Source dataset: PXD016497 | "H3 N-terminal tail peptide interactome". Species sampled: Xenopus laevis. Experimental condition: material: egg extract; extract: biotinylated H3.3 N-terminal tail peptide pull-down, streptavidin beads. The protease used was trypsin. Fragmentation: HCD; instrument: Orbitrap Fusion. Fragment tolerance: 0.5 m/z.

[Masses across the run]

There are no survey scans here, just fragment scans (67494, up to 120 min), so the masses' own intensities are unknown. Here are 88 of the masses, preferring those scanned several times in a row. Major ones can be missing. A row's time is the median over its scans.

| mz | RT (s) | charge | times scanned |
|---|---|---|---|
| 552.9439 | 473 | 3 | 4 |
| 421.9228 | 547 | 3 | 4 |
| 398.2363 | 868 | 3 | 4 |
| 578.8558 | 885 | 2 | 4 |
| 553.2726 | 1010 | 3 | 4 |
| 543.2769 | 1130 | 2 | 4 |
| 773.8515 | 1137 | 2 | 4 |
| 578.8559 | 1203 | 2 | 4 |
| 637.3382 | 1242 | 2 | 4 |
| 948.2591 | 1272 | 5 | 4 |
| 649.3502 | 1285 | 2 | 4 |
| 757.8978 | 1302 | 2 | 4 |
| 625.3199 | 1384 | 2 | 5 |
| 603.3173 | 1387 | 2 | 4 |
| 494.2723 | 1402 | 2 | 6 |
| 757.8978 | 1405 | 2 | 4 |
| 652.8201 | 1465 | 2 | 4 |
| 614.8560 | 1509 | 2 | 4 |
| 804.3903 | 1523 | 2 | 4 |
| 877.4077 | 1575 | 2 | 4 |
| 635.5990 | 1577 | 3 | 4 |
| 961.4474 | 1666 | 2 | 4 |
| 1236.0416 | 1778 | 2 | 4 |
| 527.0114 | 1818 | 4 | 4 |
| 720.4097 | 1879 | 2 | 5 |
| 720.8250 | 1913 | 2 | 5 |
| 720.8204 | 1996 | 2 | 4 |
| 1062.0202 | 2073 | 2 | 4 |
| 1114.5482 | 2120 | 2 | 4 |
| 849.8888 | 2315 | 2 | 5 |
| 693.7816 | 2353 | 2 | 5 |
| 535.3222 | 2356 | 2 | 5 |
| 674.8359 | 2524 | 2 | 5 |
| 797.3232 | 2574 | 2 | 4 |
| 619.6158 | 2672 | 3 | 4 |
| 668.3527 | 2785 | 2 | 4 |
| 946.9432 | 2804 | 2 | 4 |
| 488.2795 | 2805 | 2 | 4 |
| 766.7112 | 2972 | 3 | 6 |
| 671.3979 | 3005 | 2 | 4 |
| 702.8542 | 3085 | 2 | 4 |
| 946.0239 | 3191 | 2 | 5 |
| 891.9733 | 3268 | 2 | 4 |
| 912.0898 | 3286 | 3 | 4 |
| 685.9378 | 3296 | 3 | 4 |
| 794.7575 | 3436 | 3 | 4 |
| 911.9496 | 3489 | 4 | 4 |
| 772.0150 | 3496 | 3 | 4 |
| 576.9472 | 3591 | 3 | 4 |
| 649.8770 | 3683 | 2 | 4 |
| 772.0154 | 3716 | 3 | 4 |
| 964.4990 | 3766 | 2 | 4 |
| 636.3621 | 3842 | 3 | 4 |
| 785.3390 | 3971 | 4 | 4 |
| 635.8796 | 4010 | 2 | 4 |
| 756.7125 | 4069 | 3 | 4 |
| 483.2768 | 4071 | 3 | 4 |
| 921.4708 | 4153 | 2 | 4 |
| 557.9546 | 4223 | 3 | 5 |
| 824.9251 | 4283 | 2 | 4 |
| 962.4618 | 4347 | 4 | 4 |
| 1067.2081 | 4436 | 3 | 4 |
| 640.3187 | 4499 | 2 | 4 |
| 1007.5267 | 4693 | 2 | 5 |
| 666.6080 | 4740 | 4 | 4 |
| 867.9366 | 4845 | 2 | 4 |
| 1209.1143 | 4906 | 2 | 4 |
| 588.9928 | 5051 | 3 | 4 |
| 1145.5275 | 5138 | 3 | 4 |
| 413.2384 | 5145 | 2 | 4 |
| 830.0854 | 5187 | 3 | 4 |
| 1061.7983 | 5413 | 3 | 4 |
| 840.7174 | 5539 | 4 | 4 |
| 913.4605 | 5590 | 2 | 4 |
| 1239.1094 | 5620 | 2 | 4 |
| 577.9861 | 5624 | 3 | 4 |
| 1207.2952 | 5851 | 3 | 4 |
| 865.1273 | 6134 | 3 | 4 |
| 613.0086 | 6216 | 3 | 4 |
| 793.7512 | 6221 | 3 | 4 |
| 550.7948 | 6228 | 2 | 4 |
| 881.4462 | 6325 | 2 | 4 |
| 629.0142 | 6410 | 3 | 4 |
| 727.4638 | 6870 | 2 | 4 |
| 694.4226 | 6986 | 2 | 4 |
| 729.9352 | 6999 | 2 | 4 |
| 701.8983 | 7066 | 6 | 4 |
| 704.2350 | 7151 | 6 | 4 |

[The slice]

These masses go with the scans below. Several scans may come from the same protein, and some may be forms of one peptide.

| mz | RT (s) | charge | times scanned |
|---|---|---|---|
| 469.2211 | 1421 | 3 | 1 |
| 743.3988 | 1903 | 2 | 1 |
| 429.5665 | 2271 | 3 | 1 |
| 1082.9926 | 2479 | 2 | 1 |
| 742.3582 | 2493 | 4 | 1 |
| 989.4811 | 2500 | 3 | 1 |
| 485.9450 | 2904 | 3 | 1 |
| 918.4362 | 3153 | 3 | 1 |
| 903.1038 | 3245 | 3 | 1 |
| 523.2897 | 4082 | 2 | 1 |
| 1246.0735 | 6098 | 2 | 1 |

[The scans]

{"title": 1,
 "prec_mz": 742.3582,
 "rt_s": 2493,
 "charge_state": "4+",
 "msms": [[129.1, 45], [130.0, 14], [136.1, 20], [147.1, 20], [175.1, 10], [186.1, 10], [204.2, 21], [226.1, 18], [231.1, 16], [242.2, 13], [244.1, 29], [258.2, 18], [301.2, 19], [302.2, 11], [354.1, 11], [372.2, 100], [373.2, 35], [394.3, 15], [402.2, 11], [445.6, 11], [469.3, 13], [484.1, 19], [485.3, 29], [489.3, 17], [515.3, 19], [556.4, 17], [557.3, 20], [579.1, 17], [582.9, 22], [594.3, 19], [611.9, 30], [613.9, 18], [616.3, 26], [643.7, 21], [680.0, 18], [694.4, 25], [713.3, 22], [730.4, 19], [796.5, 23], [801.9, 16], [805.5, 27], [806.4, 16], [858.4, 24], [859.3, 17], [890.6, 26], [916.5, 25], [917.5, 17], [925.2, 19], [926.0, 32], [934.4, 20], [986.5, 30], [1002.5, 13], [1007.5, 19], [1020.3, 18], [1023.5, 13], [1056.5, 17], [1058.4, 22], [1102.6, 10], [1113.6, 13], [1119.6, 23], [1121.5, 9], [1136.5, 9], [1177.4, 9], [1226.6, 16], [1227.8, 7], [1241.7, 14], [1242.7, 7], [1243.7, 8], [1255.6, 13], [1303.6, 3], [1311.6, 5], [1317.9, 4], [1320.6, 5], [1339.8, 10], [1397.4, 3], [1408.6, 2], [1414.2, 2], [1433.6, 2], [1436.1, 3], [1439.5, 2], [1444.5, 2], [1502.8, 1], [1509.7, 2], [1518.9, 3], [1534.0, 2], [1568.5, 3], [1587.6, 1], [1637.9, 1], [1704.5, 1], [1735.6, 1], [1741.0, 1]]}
Fragment ions: 147.1 -> y1 +K, 204.2 -> y2 +G, 372.2 -> y4 +PA, 485.3 -> y5 +I, 616.3 -> y6 +M, 858.4 -> y8 +EI, 986.5 -> y9 +Q, 1243.7 -> y12 +GSL, 136.1 -> b3(2+) +GRG, 1136.5 -> b11, 805.5 -> b16(2+), 934.4 -> b19(2+) +NGS, 1119.6 -> b22(2+) +LQE, 1241.7 -> b24(2+) +IM, 129.1 -> y1-H2O, 258.2 -> y3-NH3, 354.1 -> y4-H2O, 1226.6 -> y12-NH3, 796.5 -> b16-H2O(2+), 186.1 -> a2 or y2-H2O, 594.3 -> b18(3+) or y11(2+), 1339.8 -> y26-H2O(2+) or y13-H2O, 373.2 -> y4 isotope
Matches:
* GRGGPPSQFHDSSNGQNGSLQEIMIPAGK: 0.99
Protein: KH-type splicing regulatory protein S homeolog isoform X1 (khsrp.S, A0A8J0U2Y3)

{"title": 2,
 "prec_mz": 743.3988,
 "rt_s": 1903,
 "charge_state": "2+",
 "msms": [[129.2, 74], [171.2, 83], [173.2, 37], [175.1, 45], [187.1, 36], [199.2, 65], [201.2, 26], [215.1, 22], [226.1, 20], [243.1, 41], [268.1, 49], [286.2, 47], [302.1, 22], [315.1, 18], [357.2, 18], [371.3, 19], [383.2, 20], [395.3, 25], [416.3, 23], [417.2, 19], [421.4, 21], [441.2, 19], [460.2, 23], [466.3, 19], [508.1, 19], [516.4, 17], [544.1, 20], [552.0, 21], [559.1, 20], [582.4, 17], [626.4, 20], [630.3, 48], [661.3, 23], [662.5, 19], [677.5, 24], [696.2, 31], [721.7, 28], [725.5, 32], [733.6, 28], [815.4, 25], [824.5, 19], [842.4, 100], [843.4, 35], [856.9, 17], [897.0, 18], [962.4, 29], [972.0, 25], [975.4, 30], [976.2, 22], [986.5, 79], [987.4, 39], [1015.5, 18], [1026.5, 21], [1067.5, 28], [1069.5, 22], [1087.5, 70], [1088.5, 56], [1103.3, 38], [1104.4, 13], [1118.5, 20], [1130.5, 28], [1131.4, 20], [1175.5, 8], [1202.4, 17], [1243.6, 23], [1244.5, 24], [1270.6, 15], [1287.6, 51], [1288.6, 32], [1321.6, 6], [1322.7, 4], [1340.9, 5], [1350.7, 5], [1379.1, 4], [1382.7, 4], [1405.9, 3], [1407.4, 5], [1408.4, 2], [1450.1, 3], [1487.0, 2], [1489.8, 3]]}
Fragment ions: 460.2 -> y4, 630.3 -> y6 +AV, 842.4 -> y8 +PD, 986.5 -> y10 +GS, 1087.5 -> y11 +T, 1287.6 -> y13 +SL, 199.2 -> b2 +VV, 286.2 -> b3 +S, 1026.5 -> b11, 129.2 -> y1-H2O, 201.2 -> y2-NH3, 315.1 -> y3-NH3, 824.5 -> y8-H2O, 1069.5 -> y11-H2O, 1270.6 -> y13-NH3, 268.1 -> b3-H2O, 626.4 -> b7-H2O, 1321.6 -> b14-H2O, 171.2 -> a2, 371.3 -> a4, 843.4 -> y8 isotope, 987.4 -> y10 isotope, 1088.5 -> y11 isotope, 1288.6 -> y13 isotope
Matches:
* VVSLTGSPDAVQNAK: 0.99
Protein: a variant or close relative of KH-type splicing regulatory protein S homeolog isoform X1 (khsrp.S, A0A8J0U2Y3)

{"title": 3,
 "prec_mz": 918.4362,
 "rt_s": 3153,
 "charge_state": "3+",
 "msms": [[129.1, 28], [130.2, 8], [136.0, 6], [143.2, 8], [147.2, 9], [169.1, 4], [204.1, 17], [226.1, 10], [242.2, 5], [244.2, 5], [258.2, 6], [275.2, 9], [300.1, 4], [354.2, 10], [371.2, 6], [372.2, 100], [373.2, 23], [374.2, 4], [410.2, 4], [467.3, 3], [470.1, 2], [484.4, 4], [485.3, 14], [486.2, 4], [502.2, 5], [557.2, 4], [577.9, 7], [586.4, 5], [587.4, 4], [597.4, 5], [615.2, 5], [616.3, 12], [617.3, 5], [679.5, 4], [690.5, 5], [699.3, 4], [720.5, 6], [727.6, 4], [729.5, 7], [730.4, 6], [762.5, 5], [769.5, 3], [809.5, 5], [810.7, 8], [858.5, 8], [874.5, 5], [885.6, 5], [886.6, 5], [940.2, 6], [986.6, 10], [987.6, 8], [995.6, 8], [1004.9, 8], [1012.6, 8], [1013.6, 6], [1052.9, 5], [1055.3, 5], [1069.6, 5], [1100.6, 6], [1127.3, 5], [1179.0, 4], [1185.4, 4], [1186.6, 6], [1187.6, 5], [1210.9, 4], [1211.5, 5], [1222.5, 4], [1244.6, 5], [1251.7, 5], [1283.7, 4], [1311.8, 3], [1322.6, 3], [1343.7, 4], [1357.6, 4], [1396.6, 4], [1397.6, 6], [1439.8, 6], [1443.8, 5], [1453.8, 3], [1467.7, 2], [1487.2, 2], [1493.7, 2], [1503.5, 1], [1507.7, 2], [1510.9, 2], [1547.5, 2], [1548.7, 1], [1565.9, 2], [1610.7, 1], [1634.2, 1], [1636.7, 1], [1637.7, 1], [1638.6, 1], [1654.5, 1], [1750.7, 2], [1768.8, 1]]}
Against scan 1, this peptide measures about 213.12 Da lighter. The peaks in common include that scan's y1, y2, y4, y5, y6, y8 and y9. Shifted by that mass, divided by the ion's charge: scan 1's b22(2+) to 1012.6 (b20(2+) here).
Fragment ions: 147.2 -> y1 +K, 204.1 -> y2 +G, 275.2 -> y3 +A, 372.2 -> y4 +P, 485.3 -> y5 +I, 616.3 -> y6 +M, 729.5 -> y7 +I, 858.5 -> y8 +E, 986.6 -> y9 +Q, 1186.6 -> y11 +SL, 1357.6 -> y13 +NG, 679.5 -> y13(2+), 1211.5 -> b12, 1396.6 -> b14 +GQ, 1012.6 -> b20(2+), 129.1 -> y1-H2O, 258.2 -> y3-NH3, 354.2 -> y4-H2O, 467.3 -> y5-H2O, 373.2 -> y4 isotope, 486.2 -> y5 isotope, 617.3 -> y6 isotope, 1187.6 -> y11 isotope
Matches:
* GGPPSQFHDSSNGQNGSLQEIMIPAGK: 0.99
Protein: KH-type splicing regulatory protein S homeolog isoform X1 (khsrp.S, A0A8J0U2Y3)

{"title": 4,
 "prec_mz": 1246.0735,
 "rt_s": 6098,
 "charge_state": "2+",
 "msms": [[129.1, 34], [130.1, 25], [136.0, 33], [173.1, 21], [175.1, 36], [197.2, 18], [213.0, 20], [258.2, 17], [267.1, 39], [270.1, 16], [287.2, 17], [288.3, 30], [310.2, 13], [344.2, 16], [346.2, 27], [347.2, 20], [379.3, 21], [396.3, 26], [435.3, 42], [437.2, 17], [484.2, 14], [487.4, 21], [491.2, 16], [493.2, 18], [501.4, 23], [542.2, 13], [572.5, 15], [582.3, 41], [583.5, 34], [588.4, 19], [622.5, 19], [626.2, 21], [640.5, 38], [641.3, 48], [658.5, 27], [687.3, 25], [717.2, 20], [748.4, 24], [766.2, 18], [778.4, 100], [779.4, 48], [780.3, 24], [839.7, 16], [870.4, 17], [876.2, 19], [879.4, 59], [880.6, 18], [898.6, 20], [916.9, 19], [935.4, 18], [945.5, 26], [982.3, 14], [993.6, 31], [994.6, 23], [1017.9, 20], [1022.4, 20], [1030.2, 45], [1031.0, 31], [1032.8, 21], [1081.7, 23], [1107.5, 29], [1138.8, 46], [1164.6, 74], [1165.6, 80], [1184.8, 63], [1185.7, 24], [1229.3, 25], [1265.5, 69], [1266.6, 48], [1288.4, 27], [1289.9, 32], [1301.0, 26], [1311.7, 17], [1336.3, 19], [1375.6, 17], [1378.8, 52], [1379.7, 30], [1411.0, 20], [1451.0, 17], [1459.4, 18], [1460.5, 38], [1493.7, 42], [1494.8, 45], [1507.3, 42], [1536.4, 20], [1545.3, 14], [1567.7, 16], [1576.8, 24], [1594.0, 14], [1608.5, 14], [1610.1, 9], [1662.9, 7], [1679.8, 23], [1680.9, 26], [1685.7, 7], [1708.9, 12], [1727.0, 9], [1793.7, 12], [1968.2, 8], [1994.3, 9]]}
Fragment ions: 175.1 -> y1 +R, 288.3 -> y2 +I, 435.3 -> y3 +F, 582.3 -> y4 +F, 778.4 -> y6 +PV, 879.4 -> y7 +T, 993.6 -> y8 +N, 1107.5 -> y9 +N, 1164.6 -> y10 +G, 1265.5 -> y11 +T, 1378.8 -> y12 +L, 1493.7 -> y13 +D, 1679.8 -> y14 +W, 396.3 -> b3 +MYT, 270.1 -> y2-H2O, 1662.9 -> y14-NH3, 267.1 -> a2, 136.0 -> Imm-Y, 779.4 -> y6 isotope, 880.6 -> y7 isotope, 994.6 -> y8 isotope, 1266.6 -> y11 isotope, 1379.7 -> y12 isotope, 1494.8 -> y13 isotope, 1680.9 -> y14 isotope
Matches:
* MYTEDGNWDLTGNNTPVFFIR isolated at M+1: 0.98
Protein: Catalase (XELAEV_18021919mg, A0A974HMY4)

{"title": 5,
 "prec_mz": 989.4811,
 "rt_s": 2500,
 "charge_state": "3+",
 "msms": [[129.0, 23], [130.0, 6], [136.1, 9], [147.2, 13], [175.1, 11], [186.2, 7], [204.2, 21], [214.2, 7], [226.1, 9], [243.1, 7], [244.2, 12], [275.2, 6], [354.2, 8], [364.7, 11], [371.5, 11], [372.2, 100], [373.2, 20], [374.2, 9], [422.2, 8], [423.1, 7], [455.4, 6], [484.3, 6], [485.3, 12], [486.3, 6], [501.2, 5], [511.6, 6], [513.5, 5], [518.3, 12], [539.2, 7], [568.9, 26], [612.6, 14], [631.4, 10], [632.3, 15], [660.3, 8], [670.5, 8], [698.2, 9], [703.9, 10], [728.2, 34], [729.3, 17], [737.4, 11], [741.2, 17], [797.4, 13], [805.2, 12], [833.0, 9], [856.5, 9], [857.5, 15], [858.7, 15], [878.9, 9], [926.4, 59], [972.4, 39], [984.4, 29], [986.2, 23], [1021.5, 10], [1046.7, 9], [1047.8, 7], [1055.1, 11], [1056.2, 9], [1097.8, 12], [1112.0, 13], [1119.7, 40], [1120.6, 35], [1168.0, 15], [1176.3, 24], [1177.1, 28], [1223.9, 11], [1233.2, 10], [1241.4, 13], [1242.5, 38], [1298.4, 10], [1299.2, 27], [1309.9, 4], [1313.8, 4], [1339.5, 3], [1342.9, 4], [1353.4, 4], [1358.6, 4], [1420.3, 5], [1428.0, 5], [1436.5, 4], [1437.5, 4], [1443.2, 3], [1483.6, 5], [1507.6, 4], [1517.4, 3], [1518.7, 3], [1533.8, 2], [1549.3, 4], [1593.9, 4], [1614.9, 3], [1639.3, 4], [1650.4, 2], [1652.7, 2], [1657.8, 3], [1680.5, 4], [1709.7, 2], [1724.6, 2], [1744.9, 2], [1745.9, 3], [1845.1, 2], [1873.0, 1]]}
Same neutral mass as scan 1, at another charge and at about the same time. Recurring here: that scan's b3(2+), b16(2+), b22(2+), b24(2+), y1, y2, y4 and y5.
Fragment ions: 147.2 -> y1 +K, 204.2 -> y2 +G, 275.2 -> y3 +A, 372.2 -> y4 +P, 485.3 -> y5 +I, 214.2 -> b2 +GR, 136.1 -> b3(2+) +G, 737.4 -> b8, 1021.5 -> b10 +FH, 568.9 -> b11(2+) +D, 612.6 -> b12(2+) +S, 805.2 -> b16(2+), 1055.1 -> b21(2+), 1119.7 -> b22(2+) +E, 1176.3 -> b23(2+) +I, 1241.4 -> b24(2+) +M, 1298.4 -> b25(2+) +I, 129.0 -> y1-H2O, 354.2 -> y4-H2O, 856.5 -> a9, 703.9 -> b14-H2O(2+) or b21(3+), 373.2 -> y4 isotope
Matches:
* GRGGPPSQFHDSSNGQNGSLQEIMIPAGK: 0.99
Protein: KH-type splicing regulatory protein S homeolog isoform X1 (khsrp.S, A0A8J0U2Y3)

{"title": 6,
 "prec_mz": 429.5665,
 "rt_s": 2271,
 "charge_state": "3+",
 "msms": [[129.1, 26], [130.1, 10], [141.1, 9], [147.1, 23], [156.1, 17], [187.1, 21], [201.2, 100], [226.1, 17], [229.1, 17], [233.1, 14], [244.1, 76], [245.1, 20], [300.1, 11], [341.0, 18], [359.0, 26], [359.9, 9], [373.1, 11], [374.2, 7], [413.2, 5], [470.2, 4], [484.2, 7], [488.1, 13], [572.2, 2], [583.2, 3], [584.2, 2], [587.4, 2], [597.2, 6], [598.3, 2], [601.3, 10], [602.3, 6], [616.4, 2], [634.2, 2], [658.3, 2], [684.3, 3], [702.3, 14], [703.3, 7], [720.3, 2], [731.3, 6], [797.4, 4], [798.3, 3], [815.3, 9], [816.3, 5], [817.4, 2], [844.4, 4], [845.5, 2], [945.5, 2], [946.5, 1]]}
Fragment ions: 147.1 -> y1 +K, 244.1 -> y2 +P, 359.0 -> y3 +D, 616.4 -> y5 +EK, 731.3 -> y6 +D, 844.4 -> y7 +L, 945.5 -> y8 +T, 229.1 -> b2 +DL, 129.1 -> y1-H2O, 226.1 -> y2-H2O, 470.2 -> y4-NH3, 201.2 -> a2, 300.1 -> y5-NH3(2+) or y5-H2O(2+), 359.9 -> y3 isotope, 845.5 -> y7 isotope, 946.5 -> y8 isotope
Matches:
* DLLTLDEKDPK: 0.90
* KETEVDPDILK: 0.05
More than one sequence is compatible with the scan.
Protein: Small ribosomal subunit protein uS4 (rps9, Q7ZYU4)

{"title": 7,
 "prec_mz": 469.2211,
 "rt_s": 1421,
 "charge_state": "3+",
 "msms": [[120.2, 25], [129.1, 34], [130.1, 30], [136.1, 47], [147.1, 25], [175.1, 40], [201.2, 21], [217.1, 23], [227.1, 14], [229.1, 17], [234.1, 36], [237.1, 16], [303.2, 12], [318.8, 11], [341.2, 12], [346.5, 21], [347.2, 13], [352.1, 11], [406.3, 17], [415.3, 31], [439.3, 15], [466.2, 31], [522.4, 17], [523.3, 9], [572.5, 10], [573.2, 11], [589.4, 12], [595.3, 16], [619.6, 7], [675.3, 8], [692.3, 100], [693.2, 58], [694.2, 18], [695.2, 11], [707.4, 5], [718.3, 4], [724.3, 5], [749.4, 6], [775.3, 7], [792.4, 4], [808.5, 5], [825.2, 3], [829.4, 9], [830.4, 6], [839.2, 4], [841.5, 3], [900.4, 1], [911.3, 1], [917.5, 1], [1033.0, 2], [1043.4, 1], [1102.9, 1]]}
Fragment ions: 175.1 -> y1 +R, 303.2 -> y3 +GA, 466.2 -> y4 +Y, 595.3 -> y5 +E, 692.3 -> y6 +P, 346.5 -> y6(2+), 829.4 -> y7 +H, 415.3 -> y7(2+), 1043.4 -> y9 +DV, 522.4 -> y9(2+), 573.2 -> y10(2+) +T, 229.1 -> y2-NH3, 675.3 -> y6-NH3, 234.1 -> a2, 406.3 -> b7(2+) or y7-H2O(2+), 120.2 -> Imm-F, 136.1 -> Imm-Y, 693.2 -> y6 isotope, 830.4 -> y7 isotope
Matches:
* NFTDVHPEYGAR: 0.99
Protein: Catalase (XELAEV_18021919mg, A0A974HMY4)

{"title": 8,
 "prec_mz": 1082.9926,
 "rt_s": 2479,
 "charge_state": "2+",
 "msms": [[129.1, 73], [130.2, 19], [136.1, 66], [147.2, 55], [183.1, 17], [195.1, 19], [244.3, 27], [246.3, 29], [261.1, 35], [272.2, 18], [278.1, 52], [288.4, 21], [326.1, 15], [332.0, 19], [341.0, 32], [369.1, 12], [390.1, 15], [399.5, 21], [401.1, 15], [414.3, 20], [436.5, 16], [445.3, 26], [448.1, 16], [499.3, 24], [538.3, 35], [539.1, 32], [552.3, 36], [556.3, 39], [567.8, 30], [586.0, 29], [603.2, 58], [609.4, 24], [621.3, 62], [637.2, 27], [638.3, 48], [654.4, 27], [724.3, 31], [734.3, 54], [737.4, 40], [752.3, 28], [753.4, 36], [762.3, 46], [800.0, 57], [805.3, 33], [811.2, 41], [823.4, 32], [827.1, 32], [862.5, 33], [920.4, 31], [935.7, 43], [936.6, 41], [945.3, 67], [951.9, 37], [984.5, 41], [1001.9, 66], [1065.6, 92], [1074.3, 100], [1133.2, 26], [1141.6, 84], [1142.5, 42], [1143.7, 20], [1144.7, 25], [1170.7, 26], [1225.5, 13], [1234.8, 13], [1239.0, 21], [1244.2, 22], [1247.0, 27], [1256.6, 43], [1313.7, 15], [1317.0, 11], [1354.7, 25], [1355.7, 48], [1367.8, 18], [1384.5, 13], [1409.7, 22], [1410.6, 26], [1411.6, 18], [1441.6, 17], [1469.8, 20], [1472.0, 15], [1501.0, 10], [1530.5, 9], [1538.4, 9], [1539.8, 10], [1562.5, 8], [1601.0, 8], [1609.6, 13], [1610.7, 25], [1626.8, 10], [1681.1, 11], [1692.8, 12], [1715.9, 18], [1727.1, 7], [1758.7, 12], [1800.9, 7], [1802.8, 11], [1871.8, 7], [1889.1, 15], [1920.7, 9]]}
Fragment ions: 147.2 -> y1 +K, 246.3 -> y2 +V, 556.3 -> y4 +FY, 1141.6 -> y9, 1354.7 -> y11 +NV, 1469.8 -> y12 +D, 800.0 -> y13(2+) +E, 1800.9 -> y15 +SD, 278.1 -> b2 +YN, 811.2 -> b7, 1609.6 -> b14, 129.1 -> y1-H2O, 538.3 -> y4-H2O, 261.1 -> b2-NH3, 1074.3 -> parent-H2O(2+), 1142.5 -> y9 isotope
Matches:
* YNSSDEDNVSQVRDFYVK: 0.99
Protein: Catalase (XELAEV_18021919mg, A0A974HMY4)

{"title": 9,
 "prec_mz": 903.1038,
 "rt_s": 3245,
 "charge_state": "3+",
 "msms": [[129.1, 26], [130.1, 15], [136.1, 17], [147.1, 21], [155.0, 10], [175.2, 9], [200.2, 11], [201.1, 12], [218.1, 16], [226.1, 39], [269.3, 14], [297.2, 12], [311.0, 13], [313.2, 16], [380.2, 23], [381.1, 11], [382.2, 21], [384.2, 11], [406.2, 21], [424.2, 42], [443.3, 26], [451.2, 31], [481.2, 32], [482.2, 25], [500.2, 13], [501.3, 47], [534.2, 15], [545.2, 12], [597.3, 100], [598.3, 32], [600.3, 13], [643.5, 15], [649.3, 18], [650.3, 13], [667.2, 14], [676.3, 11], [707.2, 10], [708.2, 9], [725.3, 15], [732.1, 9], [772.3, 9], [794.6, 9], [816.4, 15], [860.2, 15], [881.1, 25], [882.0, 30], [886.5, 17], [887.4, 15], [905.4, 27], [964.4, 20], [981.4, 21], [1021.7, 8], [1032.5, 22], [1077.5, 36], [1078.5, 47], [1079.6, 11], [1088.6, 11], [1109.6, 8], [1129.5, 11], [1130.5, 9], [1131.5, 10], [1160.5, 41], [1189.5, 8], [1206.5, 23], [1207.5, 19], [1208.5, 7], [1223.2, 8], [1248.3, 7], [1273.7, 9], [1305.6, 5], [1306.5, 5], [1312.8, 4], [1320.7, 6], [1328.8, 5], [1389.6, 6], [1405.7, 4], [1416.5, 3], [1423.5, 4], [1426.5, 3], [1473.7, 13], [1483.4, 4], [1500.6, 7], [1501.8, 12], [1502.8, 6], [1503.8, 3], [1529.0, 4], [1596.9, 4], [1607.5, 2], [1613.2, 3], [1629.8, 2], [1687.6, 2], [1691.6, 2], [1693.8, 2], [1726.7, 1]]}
Fragment ions: 147.1 -> y1 +Q, 218.1 -> y2 +A, 443.3 -> y4 +PQ, 500.2 -> y5 +G, 597.3 -> y6 +P, 1077.5 -> y11, 1306.5 -> y13 +TQ, 1500.6 -> y15 +PP, 981.4 -> b9, 1078.5 -> b10 +P, 1206.5 -> b12 +GA, 1501.8 -> b15 +PPT, 1629.8 -> b16 +Q, 1726.7 -> b17 +P, 201.1 -> y2-NH3, 311.0 -> b3-NH3, 382.2 -> b4-NH3, 545.2 -> b5-NH3, 964.4 -> b9-NH3, 1189.5 -> b12-NH3, 643.5 -> b13-H2O(2+), 534.2 -> a5, 129.1 -> y1-H2O or b2(2+), 200.2 -> y2-H2O or b4(2+), 707.2 -> b6-H2O or y7-H2O, 725.3 -> y7 or b6, 136.1 -> Imm-Y, 598.3 -> y6 isotope, 1079.6 -> b10 isotope, 1207.5 -> b12 isotope, 1502.8 -> b15 isotope
Matches:
* QQAAYYGQAPGAPPTQPPSAQPGPQAQ isolated at M+1: 0.99
Protein: KH-type splicing regulatory protein S homeolog isoform X1 (khsrp.S, A0A8J0U2Y3)

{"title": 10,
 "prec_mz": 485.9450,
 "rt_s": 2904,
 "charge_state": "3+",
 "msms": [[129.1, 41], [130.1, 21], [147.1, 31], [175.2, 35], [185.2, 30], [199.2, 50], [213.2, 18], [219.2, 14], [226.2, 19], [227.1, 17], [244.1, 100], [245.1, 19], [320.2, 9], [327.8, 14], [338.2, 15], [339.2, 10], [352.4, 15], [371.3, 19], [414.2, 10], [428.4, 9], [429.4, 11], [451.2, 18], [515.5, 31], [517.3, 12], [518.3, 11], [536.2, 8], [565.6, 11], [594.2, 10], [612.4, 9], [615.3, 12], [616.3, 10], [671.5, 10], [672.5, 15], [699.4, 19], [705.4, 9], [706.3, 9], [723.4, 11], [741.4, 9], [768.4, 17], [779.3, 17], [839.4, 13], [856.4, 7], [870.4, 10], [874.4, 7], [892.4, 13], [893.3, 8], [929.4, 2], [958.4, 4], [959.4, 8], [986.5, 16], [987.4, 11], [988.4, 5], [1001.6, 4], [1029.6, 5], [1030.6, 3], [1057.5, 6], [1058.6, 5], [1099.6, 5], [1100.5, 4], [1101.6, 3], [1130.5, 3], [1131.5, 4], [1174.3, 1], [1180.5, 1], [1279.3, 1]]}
Fragment ions: 147.1 -> y1 +K, 244.1 -> y2 +P, 414.2 -> y4 +GI, 779.3 -> y7 +SYD, 892.4 -> y8 +L, 1029.6 -> y9 +H, 515.5 -> y9(2+), 1130.5 -> y10 +T, 565.6 -> y10(2+), 615.3 -> y11(2+) +V, 1099.6 -> b10, 129.1 -> y1-H2O, 226.2 -> y2-H2O, 874.4 -> y8-H2O, 199.2 -> a2, 893.3 -> y8 isotope, 1030.6 -> y9 isotope, 1100.5 -> b10 isotope
Matches:
* ILVTHLSYDGIPK: 0.99
Protein: Sulfotransferase (LOC443682, Q6GN52)

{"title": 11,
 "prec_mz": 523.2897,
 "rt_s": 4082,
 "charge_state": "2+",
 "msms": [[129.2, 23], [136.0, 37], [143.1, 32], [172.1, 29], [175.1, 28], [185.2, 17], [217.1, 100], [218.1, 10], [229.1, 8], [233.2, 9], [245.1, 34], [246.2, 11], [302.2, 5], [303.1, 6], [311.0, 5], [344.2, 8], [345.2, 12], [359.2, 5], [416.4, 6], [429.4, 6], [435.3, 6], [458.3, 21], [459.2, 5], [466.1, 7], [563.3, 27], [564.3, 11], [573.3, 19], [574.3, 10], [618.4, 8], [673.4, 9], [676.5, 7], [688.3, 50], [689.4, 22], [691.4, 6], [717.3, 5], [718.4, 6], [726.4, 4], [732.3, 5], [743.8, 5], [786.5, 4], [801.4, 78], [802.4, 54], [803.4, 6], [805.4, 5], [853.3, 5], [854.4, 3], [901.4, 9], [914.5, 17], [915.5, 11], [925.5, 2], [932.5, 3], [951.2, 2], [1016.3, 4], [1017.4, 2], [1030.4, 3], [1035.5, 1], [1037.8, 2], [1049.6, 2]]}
Fragment ions: 175.1 -> y1 +R, 345.2 -> y3 +VA, 458.3 -> y4 +I, 573.3 -> y5 +D, 688.3 -> y6 +D, 801.4 -> y7 +L, 914.5 -> y8 +L, 245.1 -> b2 +ML, 229.1 -> y2-NH3, 853.3 -> b8-H2O, 217.1 -> a2, 673.4 -> a6, 459.2 -> y4 isotope, 689.4 -> y6 isotope, 854.4 -> b8-H2O isotope, 915.5 -> y8 isotope
Matches:
* MLLDDIVAR: 0.99
Protein: a variant or close relative of KH-type splicing regulatory protein S homeolog isoform X1 (khsrp.S, A0A8J0U2Y3)

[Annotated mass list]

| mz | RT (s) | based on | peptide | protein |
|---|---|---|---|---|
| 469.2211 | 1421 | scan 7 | NFTDVHPEYGAR | Catalase (A0A974HMY4) |
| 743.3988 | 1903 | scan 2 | VVSLTGSPDAVQNAK | a variant or close relative of khsrp.S |
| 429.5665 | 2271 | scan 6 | DLLTLDEKDPK | rps9 |
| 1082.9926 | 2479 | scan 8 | YNSSDEDNVSQVRDFYVK | Catalase (A0A974HMY4) |
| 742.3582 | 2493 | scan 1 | GRGGPPSQFHDSSNGQNGSLQEIMIPAGK | khsrp.S |
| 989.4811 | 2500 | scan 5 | GRGGPPSQFHDSSNGQNGSLQEIMIPAGK | khsrp.S |
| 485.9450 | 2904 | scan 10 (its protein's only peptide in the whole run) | ILVTHLSYDGIPK | Sulfotransferase (Q6GN52) (rests on one peptide) |
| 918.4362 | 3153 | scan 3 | GGPPSQFHDSSNGQNGSLQEIMIPAGK | khsrp.S |
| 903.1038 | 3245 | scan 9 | QQAAYYGQAPGAPPTQPPSAQPGPQAQ isolated at M+1 | khsrp.S |
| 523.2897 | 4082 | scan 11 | MLLDDIVAR | a variant or close relative of khsrp.S |
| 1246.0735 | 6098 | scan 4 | MYTEDGNWDLTGNNTPVFFIR isolated at M+1 | Catalase (A0A974HMY4) |

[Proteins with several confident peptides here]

- Scans 1, 2, 3, 5, 9 and 11: 5 peptides of KH-type splicing regulatory protein S homeolog isoform X1 (khsrp.S, A0A8J0U2Y3) or of its close relatives.
- Scans 4, 7 and 8: 3 peptides of Catalase (XELAEV_18021919mg, A0A974HMY4). These scans cover residues 136-156, 432-449 and 481-492 of its 528 residues.